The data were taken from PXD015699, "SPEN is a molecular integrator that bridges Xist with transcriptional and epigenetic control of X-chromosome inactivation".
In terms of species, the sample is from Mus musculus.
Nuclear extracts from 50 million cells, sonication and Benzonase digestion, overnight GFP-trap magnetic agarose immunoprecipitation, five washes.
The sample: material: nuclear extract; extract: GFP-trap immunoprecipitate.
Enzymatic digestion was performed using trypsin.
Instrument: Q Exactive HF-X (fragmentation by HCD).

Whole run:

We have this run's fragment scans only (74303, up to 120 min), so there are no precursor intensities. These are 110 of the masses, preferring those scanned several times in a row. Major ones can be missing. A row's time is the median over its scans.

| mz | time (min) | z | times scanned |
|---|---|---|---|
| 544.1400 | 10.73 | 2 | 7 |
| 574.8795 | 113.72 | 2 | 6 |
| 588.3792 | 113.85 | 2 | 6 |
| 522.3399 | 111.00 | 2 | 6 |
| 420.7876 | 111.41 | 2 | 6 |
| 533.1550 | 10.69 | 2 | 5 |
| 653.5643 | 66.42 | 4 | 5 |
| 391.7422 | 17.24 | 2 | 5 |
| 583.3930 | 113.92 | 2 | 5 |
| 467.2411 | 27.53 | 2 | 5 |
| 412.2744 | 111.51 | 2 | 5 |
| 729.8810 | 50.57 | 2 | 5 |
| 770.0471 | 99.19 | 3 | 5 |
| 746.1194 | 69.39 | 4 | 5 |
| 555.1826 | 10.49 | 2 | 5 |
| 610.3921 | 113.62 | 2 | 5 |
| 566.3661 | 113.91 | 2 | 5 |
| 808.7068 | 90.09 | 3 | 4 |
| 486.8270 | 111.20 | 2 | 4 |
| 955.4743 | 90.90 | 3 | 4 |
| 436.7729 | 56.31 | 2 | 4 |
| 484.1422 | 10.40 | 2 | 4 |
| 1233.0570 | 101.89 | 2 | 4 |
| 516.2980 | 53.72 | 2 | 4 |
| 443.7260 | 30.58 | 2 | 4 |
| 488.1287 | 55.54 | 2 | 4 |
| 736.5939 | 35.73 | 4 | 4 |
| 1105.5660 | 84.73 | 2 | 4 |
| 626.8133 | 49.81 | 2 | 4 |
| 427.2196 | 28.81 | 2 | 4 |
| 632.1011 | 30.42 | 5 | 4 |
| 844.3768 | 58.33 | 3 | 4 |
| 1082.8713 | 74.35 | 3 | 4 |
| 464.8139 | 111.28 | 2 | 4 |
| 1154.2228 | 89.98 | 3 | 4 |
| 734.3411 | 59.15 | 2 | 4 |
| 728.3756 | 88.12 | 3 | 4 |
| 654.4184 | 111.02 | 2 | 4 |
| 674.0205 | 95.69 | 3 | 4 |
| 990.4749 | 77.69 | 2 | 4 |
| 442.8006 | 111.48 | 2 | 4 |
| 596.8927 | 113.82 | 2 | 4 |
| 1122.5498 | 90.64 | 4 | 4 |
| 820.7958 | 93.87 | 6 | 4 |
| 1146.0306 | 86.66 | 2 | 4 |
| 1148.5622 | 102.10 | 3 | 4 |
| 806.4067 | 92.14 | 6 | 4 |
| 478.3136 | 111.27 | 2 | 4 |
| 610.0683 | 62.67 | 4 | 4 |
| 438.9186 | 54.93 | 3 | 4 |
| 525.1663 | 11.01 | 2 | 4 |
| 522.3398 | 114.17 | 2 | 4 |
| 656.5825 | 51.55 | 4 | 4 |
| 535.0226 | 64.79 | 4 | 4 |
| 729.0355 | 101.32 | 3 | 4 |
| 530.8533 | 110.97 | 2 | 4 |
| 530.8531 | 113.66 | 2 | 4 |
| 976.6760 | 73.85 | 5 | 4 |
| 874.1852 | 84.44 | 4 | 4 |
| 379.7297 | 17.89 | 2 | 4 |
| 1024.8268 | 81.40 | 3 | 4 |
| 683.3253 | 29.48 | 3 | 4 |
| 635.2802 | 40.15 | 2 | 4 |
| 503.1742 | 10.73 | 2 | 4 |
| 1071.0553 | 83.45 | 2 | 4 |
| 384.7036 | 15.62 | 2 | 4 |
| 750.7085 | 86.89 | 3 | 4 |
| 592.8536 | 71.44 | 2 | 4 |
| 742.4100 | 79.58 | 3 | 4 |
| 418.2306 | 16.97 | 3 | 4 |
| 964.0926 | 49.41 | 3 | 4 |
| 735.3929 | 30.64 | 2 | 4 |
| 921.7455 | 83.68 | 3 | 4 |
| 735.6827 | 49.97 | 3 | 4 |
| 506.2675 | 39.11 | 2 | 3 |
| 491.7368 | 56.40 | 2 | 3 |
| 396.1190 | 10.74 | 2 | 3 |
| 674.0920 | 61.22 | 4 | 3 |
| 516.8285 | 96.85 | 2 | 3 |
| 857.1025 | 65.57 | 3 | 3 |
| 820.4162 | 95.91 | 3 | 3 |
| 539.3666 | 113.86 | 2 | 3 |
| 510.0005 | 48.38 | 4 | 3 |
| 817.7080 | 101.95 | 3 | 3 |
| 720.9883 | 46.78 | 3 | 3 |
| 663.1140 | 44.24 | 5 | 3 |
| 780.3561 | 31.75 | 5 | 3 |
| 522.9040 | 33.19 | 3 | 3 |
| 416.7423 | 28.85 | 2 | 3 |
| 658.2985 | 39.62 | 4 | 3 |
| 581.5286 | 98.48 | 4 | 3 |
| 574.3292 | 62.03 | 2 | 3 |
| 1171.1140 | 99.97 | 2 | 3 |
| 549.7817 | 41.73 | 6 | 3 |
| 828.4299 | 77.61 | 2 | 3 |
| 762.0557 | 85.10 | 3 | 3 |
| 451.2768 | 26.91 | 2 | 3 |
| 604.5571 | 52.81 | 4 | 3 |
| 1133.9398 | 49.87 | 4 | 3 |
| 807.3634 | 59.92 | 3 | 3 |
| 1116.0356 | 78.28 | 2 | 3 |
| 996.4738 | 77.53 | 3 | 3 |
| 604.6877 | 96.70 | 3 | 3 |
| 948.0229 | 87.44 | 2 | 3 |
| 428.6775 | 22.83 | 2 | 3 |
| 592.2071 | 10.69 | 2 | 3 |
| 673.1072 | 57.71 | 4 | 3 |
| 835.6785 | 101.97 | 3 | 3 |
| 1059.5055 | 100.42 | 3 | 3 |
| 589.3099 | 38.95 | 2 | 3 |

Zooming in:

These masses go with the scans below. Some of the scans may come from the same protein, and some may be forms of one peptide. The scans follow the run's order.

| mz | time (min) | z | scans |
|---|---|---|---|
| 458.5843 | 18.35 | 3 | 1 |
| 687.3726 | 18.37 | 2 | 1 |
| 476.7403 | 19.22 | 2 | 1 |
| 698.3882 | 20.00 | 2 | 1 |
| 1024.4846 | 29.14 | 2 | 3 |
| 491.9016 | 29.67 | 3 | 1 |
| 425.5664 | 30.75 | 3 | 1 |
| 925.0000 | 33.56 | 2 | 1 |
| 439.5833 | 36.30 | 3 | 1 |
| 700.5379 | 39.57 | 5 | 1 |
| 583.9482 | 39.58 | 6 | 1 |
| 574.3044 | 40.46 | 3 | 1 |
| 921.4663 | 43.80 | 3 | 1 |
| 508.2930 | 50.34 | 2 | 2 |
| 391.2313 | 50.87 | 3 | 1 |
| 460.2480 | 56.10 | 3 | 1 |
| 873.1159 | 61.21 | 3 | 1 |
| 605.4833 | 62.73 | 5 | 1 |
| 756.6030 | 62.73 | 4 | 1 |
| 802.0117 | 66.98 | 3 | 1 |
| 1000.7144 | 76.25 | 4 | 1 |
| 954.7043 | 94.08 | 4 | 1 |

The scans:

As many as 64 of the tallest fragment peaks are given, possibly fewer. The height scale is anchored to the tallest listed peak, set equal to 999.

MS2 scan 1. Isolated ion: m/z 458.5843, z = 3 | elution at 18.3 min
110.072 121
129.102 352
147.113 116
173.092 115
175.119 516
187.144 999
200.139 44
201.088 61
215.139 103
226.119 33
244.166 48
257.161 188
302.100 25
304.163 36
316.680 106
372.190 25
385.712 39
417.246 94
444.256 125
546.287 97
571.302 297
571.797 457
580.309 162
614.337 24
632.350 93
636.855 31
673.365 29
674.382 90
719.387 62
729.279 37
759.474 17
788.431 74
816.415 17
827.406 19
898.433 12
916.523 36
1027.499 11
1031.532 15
Labelled peaks: y1 +R at 175.12 | y2 +E at 304.16 | y3 +I at 417.25 | y4 +E at 546.29 | y5 +K at 674.38 | y6 +N at 788.43 | y7 +K at 916.52 | y8 +D at 1031.53 | y9(2+) +Q at 580.31 | y10(2+) +I at 636.86 | b2 +TI at 215.14 | y6-H2O(2+) at 385.71 | y9-H2O(2+) at 571.30 | y9-NH3(2+) at 571.80 | a2 at 187.14 | internal QDK at 372.19
Possible peptides:
1. TIQDKNKEIER (99%)

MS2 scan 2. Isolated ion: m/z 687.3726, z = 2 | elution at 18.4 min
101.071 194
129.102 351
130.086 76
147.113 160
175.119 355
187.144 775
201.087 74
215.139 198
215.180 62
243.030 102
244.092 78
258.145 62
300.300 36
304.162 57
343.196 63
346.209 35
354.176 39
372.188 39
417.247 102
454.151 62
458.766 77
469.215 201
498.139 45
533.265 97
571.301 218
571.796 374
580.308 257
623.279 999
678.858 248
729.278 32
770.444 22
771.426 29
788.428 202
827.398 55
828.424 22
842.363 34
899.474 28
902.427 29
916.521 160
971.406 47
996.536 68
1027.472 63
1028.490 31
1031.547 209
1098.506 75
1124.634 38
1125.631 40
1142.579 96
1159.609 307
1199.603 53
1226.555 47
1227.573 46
The same neutral mass as scan 1, at another charge and at about the same time. Shared peaks include scan 1's b2, y1, y2, y3, y6, y7, y8 and y9(2+).
Labelled peaks: y1 +R at 175.12 | y2 +E at 304.16 | y3 +I at 417.25 | y6 +NKE at 788.43 | y7 +K at 916.52 | y7(2+) at 458.77 | y8 +D at 1031.55 | y9 +Q at 1159.61 | y9(2+) at 580.31 | b2 +TI at 215.14 | b3 +Q at 343.20 | y9-NH3 at 1142.58 | y9-H2O(2+) at 571.30 | y9-NH3(2+) at 571.80 | a2 at 187.14 | p-NH3(2+) at 678.86 | internal QD at 244.09 | internal KE at 258.15 | internal QDK at 372.19 | Imm-Q at 101.07
Possible peptides:
1. TIQDKNKEIER (99%)

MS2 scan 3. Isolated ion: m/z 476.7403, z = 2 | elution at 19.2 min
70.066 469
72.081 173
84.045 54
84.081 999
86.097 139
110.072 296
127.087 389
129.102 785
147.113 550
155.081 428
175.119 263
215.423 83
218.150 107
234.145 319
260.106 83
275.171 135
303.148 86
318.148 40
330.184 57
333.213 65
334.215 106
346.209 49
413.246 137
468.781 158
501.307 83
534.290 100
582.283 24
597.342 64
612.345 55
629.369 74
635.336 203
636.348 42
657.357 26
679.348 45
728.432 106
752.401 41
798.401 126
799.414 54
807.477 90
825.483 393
Labelled peaks: y1 +K at 147.11 | y2 +A at 218.15 | y6 at 534.29 | y7 +T at 635.34 | y8 +Y at 798.40 | b2 +GP at 155.08 | b3 +Y at 318.15 | y1-H2O at 129.10 | a2 at 127.09 | Imm-P at 70.07 | Imm-K-NH3 at 84.08
Possible peptides:
1. GPYTSGTAAK (99%)
Probably co-isolated: KPVQSGPLK (2+, m/z 477.29): y5 at 501.31 | y7 at 728.43 | b8 at 807.48 | y8 at 825.48

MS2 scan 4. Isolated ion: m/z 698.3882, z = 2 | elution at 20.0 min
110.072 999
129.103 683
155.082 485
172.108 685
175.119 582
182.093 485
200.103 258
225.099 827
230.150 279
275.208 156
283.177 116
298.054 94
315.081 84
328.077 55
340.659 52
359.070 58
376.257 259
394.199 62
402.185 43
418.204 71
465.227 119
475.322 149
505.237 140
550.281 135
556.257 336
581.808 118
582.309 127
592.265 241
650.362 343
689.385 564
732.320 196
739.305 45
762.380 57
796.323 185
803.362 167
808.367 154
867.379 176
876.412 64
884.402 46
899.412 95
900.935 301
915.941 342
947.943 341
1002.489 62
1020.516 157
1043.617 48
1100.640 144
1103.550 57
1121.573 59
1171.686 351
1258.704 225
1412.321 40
Labelled peaks: y2 +KK at 275.21 | y3 +T at 376.26 | y4 +V at 475.32 | y10 at 1043.62 | y11 +G at 1100.64 | y12 +A at 1171.69 | y13 +S at 1258.70 | b2 +HS at 225.10 | b8(2+) at 340.66 | b9 +Q at 808.37 | b11 +IV at 1020.52 | b12 +T at 1121.57 | y1-H2O at 129.10 | b12-H2O at 1103.55 | p-H2O(2+) at 689.39 | Imm-H at 110.07
Possible peptides:
1. HSAGGGNVQIVTKK (99%)

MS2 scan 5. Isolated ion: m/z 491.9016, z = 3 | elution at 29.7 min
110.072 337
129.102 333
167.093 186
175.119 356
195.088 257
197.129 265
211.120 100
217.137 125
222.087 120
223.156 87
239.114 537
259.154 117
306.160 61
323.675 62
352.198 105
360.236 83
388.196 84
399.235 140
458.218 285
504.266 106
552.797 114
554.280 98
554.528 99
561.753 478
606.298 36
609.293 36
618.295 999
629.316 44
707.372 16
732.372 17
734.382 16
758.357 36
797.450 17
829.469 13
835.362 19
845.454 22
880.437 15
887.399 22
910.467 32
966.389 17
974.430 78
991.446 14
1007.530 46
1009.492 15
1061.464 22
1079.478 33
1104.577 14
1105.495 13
Labelled peaks: y1 +R at 175.12 | y3(2+) +WR at 259.15 | y4(2+) +E at 323.68 | y5(2+) +E at 388.20 | y8(2+) +MSE at 561.75 | y9(2+) +L at 618.30 | y10(3+) +H at 458.22 | b2 +TH at 239.11 | b3 +L at 352.20 | y4-NH3 at 629.32 | y5-NH3 at 758.36 | y6-NH3 at 887.40 | y7-NH3 at 974.43 | y9-H2O(2+) at 609.29 | a2 at 211.12 | Imm-H at 110.07
Possible peptides:
1. THLMSEEEWRR (99%)

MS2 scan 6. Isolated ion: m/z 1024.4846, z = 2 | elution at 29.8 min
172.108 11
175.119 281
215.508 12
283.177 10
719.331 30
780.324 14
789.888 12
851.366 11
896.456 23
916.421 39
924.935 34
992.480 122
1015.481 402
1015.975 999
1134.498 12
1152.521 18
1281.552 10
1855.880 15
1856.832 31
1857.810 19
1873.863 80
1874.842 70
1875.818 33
Labelled peaks: -
Possible peptides: no peptide assigned

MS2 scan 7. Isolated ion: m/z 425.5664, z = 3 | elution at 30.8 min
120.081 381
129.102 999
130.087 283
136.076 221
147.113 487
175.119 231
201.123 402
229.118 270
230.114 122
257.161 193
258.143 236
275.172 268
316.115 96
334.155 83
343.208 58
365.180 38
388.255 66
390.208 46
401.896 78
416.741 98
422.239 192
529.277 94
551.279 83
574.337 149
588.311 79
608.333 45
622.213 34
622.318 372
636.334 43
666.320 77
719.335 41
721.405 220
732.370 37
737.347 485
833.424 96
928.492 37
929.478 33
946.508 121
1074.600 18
Labelled peaks: y1 +K at 147.11 | y2 +Q at 275.17 | y5 +DRW at 732.37 | y6 +T at 833.42 | y7 +L at 946.51 | y9(2+) +TQ at 588.31 | b2 +VT at 201.12 | y1-H2O at 129.10 | y1-NH3 at 130.09 | y2-H2O at 257.16 | y2-NH3 at 258.14 | y7-H2O at 928.49 | y7-NH3 at 929.48 | y8-NH3(2+) at 529.28
Possible peptides:
1. VTQLTDRWQK (98%)
Probably co-isolated: LDAEFQK (2+, m/z 425.72): b2 at 229.12 | y3 at 422.24 | y4 at 551.28 | y5 at 622.32 | y6 at 737.35

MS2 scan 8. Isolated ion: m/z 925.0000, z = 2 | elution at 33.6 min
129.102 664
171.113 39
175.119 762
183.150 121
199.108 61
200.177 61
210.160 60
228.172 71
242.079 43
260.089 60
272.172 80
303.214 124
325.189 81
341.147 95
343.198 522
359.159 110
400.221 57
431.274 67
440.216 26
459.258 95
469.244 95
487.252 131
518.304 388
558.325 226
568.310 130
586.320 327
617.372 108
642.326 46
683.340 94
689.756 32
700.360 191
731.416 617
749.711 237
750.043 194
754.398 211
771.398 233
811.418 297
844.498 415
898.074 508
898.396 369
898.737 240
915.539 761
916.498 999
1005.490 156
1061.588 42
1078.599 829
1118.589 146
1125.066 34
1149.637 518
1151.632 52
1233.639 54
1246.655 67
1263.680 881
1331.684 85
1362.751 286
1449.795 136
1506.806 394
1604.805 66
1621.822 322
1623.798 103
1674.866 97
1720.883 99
Labelled peaks: y1 +R at 175.12 | y2 +K at 303.21 | y3 +Q at 431.27 | y4 +S at 518.30 | y5 +V at 617.37 | y6 +N at 731.42 | y7 +I at 844.50 | y8 +A at 915.54 | y9 +Y at 1078.60 | y10 +A at 1149.64 | y11 +N at 1263.68 | y12 +V at 1362.75 | y13 +S at 1449.80 | y14 +G at 1506.81 | y15 +D at 1621.82 | y15(2+) at 811.42 | y16 +V at 1720.88 | b2 +KV at 228.17 | b3 +D at 343.20 | b4 +G at 400.22 | b5 +S at 487.25 | b6 +V at 586.32 | b7 +N at 700.36 | b8 +A at 771.40 | b10 +YA at 1005.49 | b11 +I at 1118.59 | b13 +NV at 1331.68 | b16 +SQK at 1674.87 | y9-NH3 at 1061.59 | y11-NH3 at 1246.66 | y15-NH3 at 1604.81 | b2-H2O at 210.16 | b3-H2O at 325.19 | b5-H2O at 469.24 | b6-H2O at 568.31 | b7-NH3 at 683.34 | a2 at 200.18 | a5 at 459.26 | a6 at 558.33 | p-NH3(2+) at 916.50 | internal DGS-H2O at 242.08 | internal DGS at 260.09 | internal VDGS at 359.16
Possible peptides:
1. KVDGSVNAYAINVSQKR (99%)

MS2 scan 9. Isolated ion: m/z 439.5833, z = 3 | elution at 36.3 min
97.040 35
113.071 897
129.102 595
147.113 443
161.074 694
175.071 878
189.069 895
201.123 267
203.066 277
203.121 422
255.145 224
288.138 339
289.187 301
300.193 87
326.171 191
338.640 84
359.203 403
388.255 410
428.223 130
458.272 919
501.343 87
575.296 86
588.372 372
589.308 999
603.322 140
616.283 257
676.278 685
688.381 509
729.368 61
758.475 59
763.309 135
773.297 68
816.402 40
Labelled peaks: y1 +K at 147.11 | y3 +AA at 289.19 | y4 +V at 388.26 | y5 +I at 501.34 | y6 +S at 588.37 | y8 +GL at 758.48 | b4 at 428.22 | b6 +MG at 616.28 | b7 +L at 729.37 | b8 +S at 816.40 | y1-H2O at 129.10 | y2-NH3 at 201.12 | internal SIV at 300.19
Possible peptides:
1. KQNGMGLSIVAAK (99%)

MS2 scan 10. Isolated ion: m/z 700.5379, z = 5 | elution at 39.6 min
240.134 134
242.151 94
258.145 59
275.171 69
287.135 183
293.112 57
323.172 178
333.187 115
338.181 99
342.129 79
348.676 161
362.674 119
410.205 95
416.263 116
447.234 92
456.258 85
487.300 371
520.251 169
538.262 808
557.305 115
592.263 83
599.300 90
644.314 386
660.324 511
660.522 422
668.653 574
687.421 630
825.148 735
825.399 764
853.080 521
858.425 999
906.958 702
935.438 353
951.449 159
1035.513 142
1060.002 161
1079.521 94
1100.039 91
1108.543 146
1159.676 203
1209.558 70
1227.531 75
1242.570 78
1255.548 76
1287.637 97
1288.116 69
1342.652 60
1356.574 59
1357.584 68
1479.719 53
Labelled peaks: y3 +IQR at 416.26 | y4 +A at 487.30 | y6 +SI at 687.42 | y8(2+) +HS at 456.26 | y12 at 1342.65 | y13 +H at 1479.72 | y15(2+) +HV at 858.43 | y16(2+) +P at 906.96 | y18(2+) +EK at 1035.51 | y19(2+) +E at 1100.04 | internal PPQ at 323.17 | internal VHT at 338.18 | internal PPQS at 410.21 | internal PPQSQ at 538.26
Possible peptides:
1. MAPPQSQWPNYEEKPHVHTESNHSSIAIQR (90%)

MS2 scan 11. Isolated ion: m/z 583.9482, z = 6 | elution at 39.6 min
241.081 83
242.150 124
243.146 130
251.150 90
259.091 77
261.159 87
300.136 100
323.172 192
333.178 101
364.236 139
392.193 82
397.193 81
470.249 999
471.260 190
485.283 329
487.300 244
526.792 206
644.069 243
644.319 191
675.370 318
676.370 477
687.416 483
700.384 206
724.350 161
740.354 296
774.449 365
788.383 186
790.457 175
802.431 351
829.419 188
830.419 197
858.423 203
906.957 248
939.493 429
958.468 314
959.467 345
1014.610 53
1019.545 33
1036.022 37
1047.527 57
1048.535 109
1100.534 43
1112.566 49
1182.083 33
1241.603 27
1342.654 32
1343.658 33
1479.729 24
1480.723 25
Same neutral mass as scan 10, at another charge and at about the same time. Shared peaks include that scan's y4, y6, y12, y13, y15(2+) and y16(2+).
Labelled peaks: y4 at 487.30 | y6 +SI at 687.42 | y7 +S at 774.45 | y10 +SNH at 1112.57 | y11 +E at 1241.60 | y12 +T at 1342.65 | y13 +H at 1479.73 | y15(2+) +HV at 858.42 | y16(2+) +P at 906.96 | b3 +MAP at 300.14 | b4 +P at 397.19 | b7 +QSQ at 740.35 | internal PPQ at 323.17 | y12 isotope at 1343.66 | y13 isotope at 1480.72
Possible peptides:
1. MAPPQSQWPNYEEKPHVHTESNHSSIAIQR (90%)
Probably co-isolated: LLHDLQIGEK (2+, m/z 583.33): y3 at 333.18 | b3 at 364.24 | y7 at 802.43 | y8 at 939.49 | b9 at 1019.55

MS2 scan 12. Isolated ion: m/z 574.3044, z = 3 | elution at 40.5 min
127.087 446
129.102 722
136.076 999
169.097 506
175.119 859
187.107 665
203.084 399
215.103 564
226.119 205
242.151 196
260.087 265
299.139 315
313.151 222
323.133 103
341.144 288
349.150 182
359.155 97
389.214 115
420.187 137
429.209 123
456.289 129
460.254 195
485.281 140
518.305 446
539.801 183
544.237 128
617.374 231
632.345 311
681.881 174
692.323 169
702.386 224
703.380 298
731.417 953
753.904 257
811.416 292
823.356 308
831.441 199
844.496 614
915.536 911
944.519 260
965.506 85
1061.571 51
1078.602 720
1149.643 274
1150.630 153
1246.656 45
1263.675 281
Relative to scan 8, the neutral mass is about 128.09 Da lighter. Recurring here: scan 8's y5, y6, y7, y8, y9, y10, y11 and y15(2+). Shifted by that mass: scan 8's b3 to 215.10 (b2 here), b5 to 359.16 (b4 here).
Labelled peaks: y1 +R at 175.12 | y4 +SQK at 518.31 | y5 +V at 617.37 | y6 +N at 731.42 | y7 +I at 844.50 | y8 +A at 915.54 | y9 +Y at 1078.60 | y9(2+) at 539.80 | y10 +A at 1149.64 | y11 +N at 1263.68 | y11(2+) at 632.35 | y12(2+) +V at 681.88 | y14(2+) +GS at 753.90 | y15(2+) +D at 811.42 | b2 +VD at 215.10 | b4 +GS at 359.16 | y9-NH3 at 1061.57 | y11-NH3 at 1246.66 | b4-H2O at 341.14 | a2 at 187.11 | internal DGS at 260.09 | internal NAY at 349.15 | internal NAYA at 420.19 | internal NVSQ at 429.21 | Imm-Y at 136.08
Possible peptides:
1. VDGSVNAYAINVSQKR (99%)

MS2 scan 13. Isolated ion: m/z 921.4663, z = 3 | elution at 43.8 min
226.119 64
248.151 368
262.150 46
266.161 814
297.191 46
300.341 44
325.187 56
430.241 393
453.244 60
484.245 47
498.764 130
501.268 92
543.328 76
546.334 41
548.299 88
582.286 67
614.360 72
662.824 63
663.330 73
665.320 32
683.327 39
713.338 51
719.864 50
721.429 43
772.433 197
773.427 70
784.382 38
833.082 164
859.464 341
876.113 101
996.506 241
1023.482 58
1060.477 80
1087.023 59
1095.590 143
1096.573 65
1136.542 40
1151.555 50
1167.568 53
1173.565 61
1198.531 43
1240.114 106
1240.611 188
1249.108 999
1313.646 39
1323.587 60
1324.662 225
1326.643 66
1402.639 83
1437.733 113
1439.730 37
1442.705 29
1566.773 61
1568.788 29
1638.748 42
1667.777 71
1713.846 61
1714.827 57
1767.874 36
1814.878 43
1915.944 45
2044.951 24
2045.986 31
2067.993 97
Labelled peaks: y2 +SR at 262.15 | y4 +PA at 430.24 | y5 +L at 543.33 | y6 +A at 614.36 | y8 +GT at 772.43 | y9 +S at 859.46 | y10 +H at 996.51 | y10(2+) at 498.76 | y11 +V at 1095.59 | y11(2+) at 548.30 | y14 +GGD at 1324.66 | y14(2+) at 662.82 | y15 +L at 1437.73 | y16 +E at 1566.77 | y17 +F at 1713.85 | y18 +T at 1814.88 | y19 +T at 1915.94 | y21(2+) +QE at 1087.02 | y22(2+) +V at 1136.54 | y25(2+) +PGA at 1249.11 | y25(3+) at 833.08 | b2 +HK at 266.16 | b12(2+) at 663.33 | b13(2+) +L at 719.86 | b16 +GGD at 1667.78 | y25-H2O(2+) at 1240.11 | y25-NH3(2+) at 1240.61 | b2-H2O at 248.15 | internal PGA at 226.12 | internal PGAV at 325.19 | internal PGAVQ at 453.24 | internal PGAVQE at 582.29
Possible peptides:
1. HKPGAVQETTFELGGDVHSGTALPASR (99%)

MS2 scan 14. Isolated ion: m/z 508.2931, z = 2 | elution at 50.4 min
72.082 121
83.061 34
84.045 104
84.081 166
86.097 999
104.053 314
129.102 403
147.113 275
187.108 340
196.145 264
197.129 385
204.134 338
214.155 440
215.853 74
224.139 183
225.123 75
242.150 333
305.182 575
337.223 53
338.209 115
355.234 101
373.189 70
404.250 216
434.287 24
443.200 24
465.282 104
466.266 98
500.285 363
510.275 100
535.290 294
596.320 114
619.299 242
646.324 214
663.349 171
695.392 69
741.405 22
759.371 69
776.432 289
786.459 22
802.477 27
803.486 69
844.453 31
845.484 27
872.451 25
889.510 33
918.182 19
Labelled peaks: y1 +K at 147.11 | y2 +G at 204.13 | y3 +T at 305.18 | b2 +LQ at 242.15 | b3 +L at 355.23 | y1-H2O at 129.10 | y2-NH3 at 187.11 | b2-H2O at 224.14 | b2-NH3 at 225.12 | b3-H2O at 337.22 | b3-NH3 at 338.21 | a2 at 214.16 | Imm-Q-NH3 at 84.05 | Imm-K-NH3 at 84.08 | Imm-L/I at 86.10
Possible peptides:
1. LQLDLQTGK (50%)

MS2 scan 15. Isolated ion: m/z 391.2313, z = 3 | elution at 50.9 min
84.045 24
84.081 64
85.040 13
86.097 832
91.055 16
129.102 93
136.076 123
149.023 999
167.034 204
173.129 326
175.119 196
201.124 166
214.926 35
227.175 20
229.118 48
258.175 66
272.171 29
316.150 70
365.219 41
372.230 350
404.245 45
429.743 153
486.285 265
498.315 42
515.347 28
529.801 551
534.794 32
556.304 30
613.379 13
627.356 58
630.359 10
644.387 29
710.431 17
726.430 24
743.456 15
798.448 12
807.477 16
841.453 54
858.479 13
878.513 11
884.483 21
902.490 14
Labelled peaks: y1 +R at 175.12 | y4 +ALR at 515.35 | y4(2+) at 258.18 | y5 +E at 644.39 | y6 +V at 743.46 | y6(2+) at 372.23 | y7 +D at 858.48 | y7(2+) at 429.74 | y8(2+) +L at 486.29 | y9(2+) +S at 529.80 | b2 +LS at 201.12 | y4-NH3 at 498.32 | y5-NH3 at 627.36 | y6-NH3 at 726.43 | a2 at 173.13 | internal LD at 229.12 | internal SLD at 316.15 | Imm-E-H2O at 84.05 | Imm-L/I at 86.10
Possible peptides:
1. LSLDVEALRR (98%)

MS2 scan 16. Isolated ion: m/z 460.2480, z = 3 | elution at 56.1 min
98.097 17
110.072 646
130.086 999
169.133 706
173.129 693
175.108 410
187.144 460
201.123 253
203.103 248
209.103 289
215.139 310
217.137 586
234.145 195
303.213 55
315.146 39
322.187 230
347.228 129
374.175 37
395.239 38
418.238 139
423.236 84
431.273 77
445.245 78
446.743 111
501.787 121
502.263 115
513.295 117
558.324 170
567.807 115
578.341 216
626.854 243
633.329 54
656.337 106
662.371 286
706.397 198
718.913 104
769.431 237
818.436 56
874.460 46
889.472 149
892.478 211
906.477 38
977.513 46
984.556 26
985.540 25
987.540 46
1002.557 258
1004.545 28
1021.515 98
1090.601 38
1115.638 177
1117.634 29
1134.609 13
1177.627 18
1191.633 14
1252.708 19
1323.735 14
Labelled peaks: y2 +KR at 303.21 | y3 +Q at 431.27 | y4 +F at 578.34 | y5 +Q at 706.40 | y6 +W at 892.48 | y6(2+) at 446.74 | y7 +E at 1021.52 | y8 +L at 1134.61 | y8(2+) at 567.81 | y9(2+) +M at 633.33 | y7-H2O(2+) at 502.26 | a2 at 217.14
Possible peptides:
1. LMLEWQFQKR (99%)
Probably co-isolated: TTVTLAHLLAAREDLSK (4+, m/z 460.51): b2 at 203.10 | y2 at 234.15 | y3 at 347.23 | y7 at 818.44 | y8 at 889.47 | y9 at 1002.56 | y10 at 1115.64 | y11 at 1252.71 | y12 at 1323.74

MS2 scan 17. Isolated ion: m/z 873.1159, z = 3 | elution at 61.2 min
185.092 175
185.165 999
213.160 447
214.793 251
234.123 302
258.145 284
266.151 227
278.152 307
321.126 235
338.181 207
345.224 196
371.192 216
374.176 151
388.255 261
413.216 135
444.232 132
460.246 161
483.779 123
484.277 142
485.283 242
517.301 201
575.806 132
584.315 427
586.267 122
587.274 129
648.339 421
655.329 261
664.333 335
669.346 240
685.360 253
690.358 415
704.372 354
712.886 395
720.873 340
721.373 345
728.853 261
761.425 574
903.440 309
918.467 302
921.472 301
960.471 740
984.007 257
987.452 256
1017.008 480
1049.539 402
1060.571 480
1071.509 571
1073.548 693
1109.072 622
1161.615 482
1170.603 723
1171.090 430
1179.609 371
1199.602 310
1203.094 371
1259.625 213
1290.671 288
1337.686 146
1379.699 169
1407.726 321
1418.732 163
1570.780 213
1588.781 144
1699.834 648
Labelled peaks: y3 +LQK at 388.26 | y4 +E at 517.30 | y5 +M at 648.34 | y6 +L at 761.43 | y8 +WL at 1060.57 | y10 +ET at 1290.67 | y11 +Q at 1418.73 | y19(2+) at 1203.09 | y20(2+) +I at 1259.63 | b2 +VI at 213.16 | b9 at 1071.51 | b10 +K at 1199.60 | b11(2+) +Q at 664.33 | b12(2+) +E at 728.85 | y2-NH3 at 258.15 | b11-H2O(2+) at 655.33 | a2 at 185.17 | internal ELQ at 371.19 | internal LME at 374.18
Possible peptides:
1. VIETNRENDKQETWLLMELQK (99%)

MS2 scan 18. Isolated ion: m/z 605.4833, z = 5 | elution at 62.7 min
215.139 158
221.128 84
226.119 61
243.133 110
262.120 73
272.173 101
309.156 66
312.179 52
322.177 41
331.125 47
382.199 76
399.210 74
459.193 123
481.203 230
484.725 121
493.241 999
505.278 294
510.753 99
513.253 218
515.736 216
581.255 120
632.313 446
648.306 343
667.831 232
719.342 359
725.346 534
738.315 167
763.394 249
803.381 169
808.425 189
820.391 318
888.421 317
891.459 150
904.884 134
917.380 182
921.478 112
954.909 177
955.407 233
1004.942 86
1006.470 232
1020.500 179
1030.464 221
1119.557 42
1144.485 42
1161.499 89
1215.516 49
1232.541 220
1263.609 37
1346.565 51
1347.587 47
Labelled peaks: y2 +HR at 312.18 | y3 +S at 399.21 | y4 +N at 513.25 | y6 +HI at 763.39 | y6(2+) at 382.20 | y7 +Q at 891.46 | y8 +E at 1020.50 | y8(2+) at 510.75 | y9 +V at 1119.56 | y11 +GS at 1263.61 | y11(2+) at 632.31 | y12(2+) +A at 667.83 | y13(2+) +D at 725.35 | y15(2+) +GV at 803.38 | b7 at 917.38 | b7(2+) at 459.19 | b8 +L at 1030.46 | b8(2+) at 515.74 | b9 +M at 1161.50 | b9(2+) at 581.26 | b10 +A at 1232.54 | b9-NH3 at 1144.49 | b10-NH3 at 1215.52 | internal DAGS at 331.13
Possible peptides:
1. QQREEMDLMAWGVDAGSVEQHINSHR (99%)

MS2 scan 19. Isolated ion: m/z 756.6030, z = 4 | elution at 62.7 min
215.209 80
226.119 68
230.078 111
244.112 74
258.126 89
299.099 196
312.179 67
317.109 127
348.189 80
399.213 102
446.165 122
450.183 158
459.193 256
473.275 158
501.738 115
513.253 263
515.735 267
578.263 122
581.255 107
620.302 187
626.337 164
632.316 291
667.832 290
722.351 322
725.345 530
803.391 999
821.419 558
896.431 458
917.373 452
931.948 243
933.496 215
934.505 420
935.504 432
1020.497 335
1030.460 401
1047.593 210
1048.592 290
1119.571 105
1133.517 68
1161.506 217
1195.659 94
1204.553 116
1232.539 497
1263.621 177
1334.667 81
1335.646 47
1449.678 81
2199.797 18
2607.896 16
The same neutral mass as scan 18, in a different charge state and at about the same time. The peaks in common include scan 18's y4, y8, y9, y11, y11(2+), y12(2+), y13(2+) and y15(2+).
Labelled peaks: y2 +HR at 312.18 | y3 +S at 399.21 | y4 +N at 513.25 | y5 +I at 626.34 | y8 +EQH at 1020.50 | y9 +V at 1119.57 | y11 +GS at 1263.62 | y11(2+) at 632.32 | y12 +A at 1334.67 | y12(2+) at 667.83 | y13 +D at 1449.68 | y13(2+) at 725.35 | y15(2+) +GV at 803.39 | y16(2+) +W at 896.43 | y17(2+) +A at 931.95 | b7 at 917.37 | b7(2+) at 459.19 | b8 +L at 1030.46 | b8(2+) at 515.74 | b9 +M at 1161.51 | b9(2+) at 581.26 | b10 +A at 1232.54 | b7-H2O(2+) at 450.18 | a10 at 1204.55 | internal AW at 258.13
Possible peptides:
1. QQREEMDLMAWGVDAGSVEQHINSHR (99%)
Probably co-isolated: DNSFLIVTGNTGSGK (2+, m/z 755.38): b2 at 230.08 | b3 at 317.11 | y4 at 348.19 | y7 at 620.30 | y10 at 933.50

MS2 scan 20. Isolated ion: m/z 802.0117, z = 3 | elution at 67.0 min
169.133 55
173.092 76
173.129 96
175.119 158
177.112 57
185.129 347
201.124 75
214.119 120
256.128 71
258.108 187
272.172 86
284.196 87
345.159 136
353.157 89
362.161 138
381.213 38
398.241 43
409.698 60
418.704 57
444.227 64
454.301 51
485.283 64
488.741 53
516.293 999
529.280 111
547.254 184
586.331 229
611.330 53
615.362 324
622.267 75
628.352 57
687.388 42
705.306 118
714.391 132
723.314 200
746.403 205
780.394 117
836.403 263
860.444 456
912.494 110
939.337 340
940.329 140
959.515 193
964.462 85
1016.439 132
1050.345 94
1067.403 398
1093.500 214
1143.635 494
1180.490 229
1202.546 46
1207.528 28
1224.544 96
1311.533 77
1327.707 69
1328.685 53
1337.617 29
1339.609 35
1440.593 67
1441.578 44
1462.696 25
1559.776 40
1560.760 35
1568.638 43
Labelled peaks: y1 +R at 175.12 | y8 at 939.34 | y9 +Q at 1067.40 | y10 +L at 1180.49 | y11 +M at 1311.53 | y12 +E at 1440.59 | y13 +Q at 1568.64 | b5 at 622.27 | b6 +T at 723.31 | b6(2+) at 362.16 | b7 +I at 836.40 | b7(2+) at 418.70 | b8 +Q at 964.46 | b9 +E at 1093.50 | b9(2+) at 547.25 | b10 +M at 1224.54 | b11 +L at 1337.62 | b6-H2O at 705.31 | b6-H2O(2+) at 353.16 | b7-H2O(2+) at 409.70 | b10-NH3 at 1207.53
Possible peptides:
1. HQNQNTIQEMLQNCSD[Dehydrated]CLM[Oxidation]R (20%)
2. HQNQNTIQEMLQNCS[Dehydrated]DCLM[Oxidation]R (20%)
The peaks do not settle the modification site.

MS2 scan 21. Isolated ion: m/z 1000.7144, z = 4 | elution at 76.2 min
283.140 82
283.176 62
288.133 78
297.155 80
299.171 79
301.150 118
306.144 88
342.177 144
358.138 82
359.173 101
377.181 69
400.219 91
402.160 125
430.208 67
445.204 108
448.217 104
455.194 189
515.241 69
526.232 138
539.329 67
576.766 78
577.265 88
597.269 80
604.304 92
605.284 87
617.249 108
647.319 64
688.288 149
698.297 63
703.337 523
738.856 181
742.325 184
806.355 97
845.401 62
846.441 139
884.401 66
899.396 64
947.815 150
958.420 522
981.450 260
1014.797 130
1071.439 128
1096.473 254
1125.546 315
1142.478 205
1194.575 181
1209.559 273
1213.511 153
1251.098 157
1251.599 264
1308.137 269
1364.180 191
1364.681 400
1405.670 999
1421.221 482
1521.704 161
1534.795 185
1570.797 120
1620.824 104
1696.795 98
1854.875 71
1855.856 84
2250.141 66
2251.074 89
Labelled peaks: -
Possible peptides: no reliable match

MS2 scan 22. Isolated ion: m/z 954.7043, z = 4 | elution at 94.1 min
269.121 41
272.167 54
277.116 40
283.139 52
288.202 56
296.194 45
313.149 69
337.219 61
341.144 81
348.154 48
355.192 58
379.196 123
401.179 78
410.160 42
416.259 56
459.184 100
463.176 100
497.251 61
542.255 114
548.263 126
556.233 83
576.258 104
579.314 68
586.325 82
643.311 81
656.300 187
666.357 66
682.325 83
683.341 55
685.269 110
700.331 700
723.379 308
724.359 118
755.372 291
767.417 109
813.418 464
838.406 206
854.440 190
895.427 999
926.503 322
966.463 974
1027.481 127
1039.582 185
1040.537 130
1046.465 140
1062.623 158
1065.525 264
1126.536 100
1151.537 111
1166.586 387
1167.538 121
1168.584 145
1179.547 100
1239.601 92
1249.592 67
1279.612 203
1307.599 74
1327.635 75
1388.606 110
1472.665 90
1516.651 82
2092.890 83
Labelled peaks: y3 +MTK at 379.20 | y4 +Y at 542.26 | y5 +T at 643.31 | y6 +G at 700.33 | y7 +L at 813.42 | y8 +L at 926.50 | y9 +L at 1039.58 | b3 +AFE at 348.15 | b4 +D at 463.18 | b5 +L at 576.26 | b19(2+) at 1046.47 | b25(2+) at 1388.61 | y5-H2O(2+) at 313.15 | y6-H2O at 682.33 | y12-H2O(2+) at 683.34 | internal PEN at 341.14 | internal ENSQ at 459.18 | internal PENSQ at 556.23
Possible peptides:
1. AFEDLETDDFTTATGHINLPENSQELLLGTYMTK with an M+1 precursor (75%)
2. AFEDLETDDFTTATGHINLPEN[Deamidated]SQELLLGTYMTK (5%)
The 1 Da shift has two readings: isotope or deamidation.

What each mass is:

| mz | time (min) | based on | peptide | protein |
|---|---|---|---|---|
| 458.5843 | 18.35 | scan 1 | TIQDKNKEIER | Dsp |
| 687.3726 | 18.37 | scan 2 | TIQDKNKEIER | Dsp |
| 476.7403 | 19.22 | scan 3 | GPYTSGTAAK | Afdn |
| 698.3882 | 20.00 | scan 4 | HSAGGGNVQIVTKK | a variant or close relative of Map2 |
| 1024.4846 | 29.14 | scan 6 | not assigned | - |
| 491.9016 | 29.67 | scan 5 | THLMSEEEWRR | Cks2 |
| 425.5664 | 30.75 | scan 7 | VTQLTDRWQK | Dsp |
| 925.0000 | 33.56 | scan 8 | KVDGSVNAYAINVSQKR | Snrnp27 |
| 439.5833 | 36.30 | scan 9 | KQNGMGLSIVAAK | Afdn |
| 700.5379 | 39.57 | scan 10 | MAPPQSQWPNYEEKPHVHTESNHSSIAIQR | Afdn |
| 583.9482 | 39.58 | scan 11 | MAPPQSQWPNYEEKPHVHTESNHSSIAIQR | Afdn |
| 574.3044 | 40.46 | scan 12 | VDGSVNAYAINVSQKR | Snrnp27 |
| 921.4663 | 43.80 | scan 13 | HKPGAVQETTFELGGDVHSGTALPASR | Afdn |
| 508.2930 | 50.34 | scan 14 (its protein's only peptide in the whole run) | LQLDLQTGK (uncertain) | Pcdhb22, if the peptide is right (rests on one peptide) |
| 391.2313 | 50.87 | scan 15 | LSLDVEALRR | Dsp |
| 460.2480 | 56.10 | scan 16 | LMLEWQFQKR | Afdn |
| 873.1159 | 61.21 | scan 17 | VIETNRENDKQETWLLMELQK | Dsp |
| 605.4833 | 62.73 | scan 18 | QQREEMDLMAWGVDAGSVEQHINSHR | Dsp |
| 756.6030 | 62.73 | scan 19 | QQREEMDLMAWGVDAGSVEQHINSHR | Dsp |
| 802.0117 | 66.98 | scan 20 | HQNQNTIQEMLQNCSD[Dehydrated]CLM[Oxidation]R (only a guess) | Dsp, if the peptide is right |
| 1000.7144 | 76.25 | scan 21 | not assigned | - |
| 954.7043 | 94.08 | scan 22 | AFEDLETDDFTTATGHINLPENSQELLLGTYMTK with an M+1 precursor (uncertain) | Taf5 |

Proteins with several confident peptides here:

- Scans 1, 2, 7, 15, 17, 18 and 19: 5 peptides of Desmoplakin (Dsp, E9Q557). These scans cover residues 209-234, 666-686, 872-881, 1331-1341 and 1669-1678 of its 2883 residues. Scan 20 may belong here too.
- Scans 3, 9, 10, 11, 13 and 16: 5 peptides of Afadin (Afdn, Q9QZQ1). These scans cover residues 524-550, 1014-1026, 1187-1196, 1242-1271 and 1558-1567 of its 1820 residues.
- Scans 8 and 12: 2 peptides of U4/U6.U5 small nuclear ribonucleoprotein 27 kDa protein (Snrnp27, Q8K194). These scans cover residues 119-135 of its 155 residues.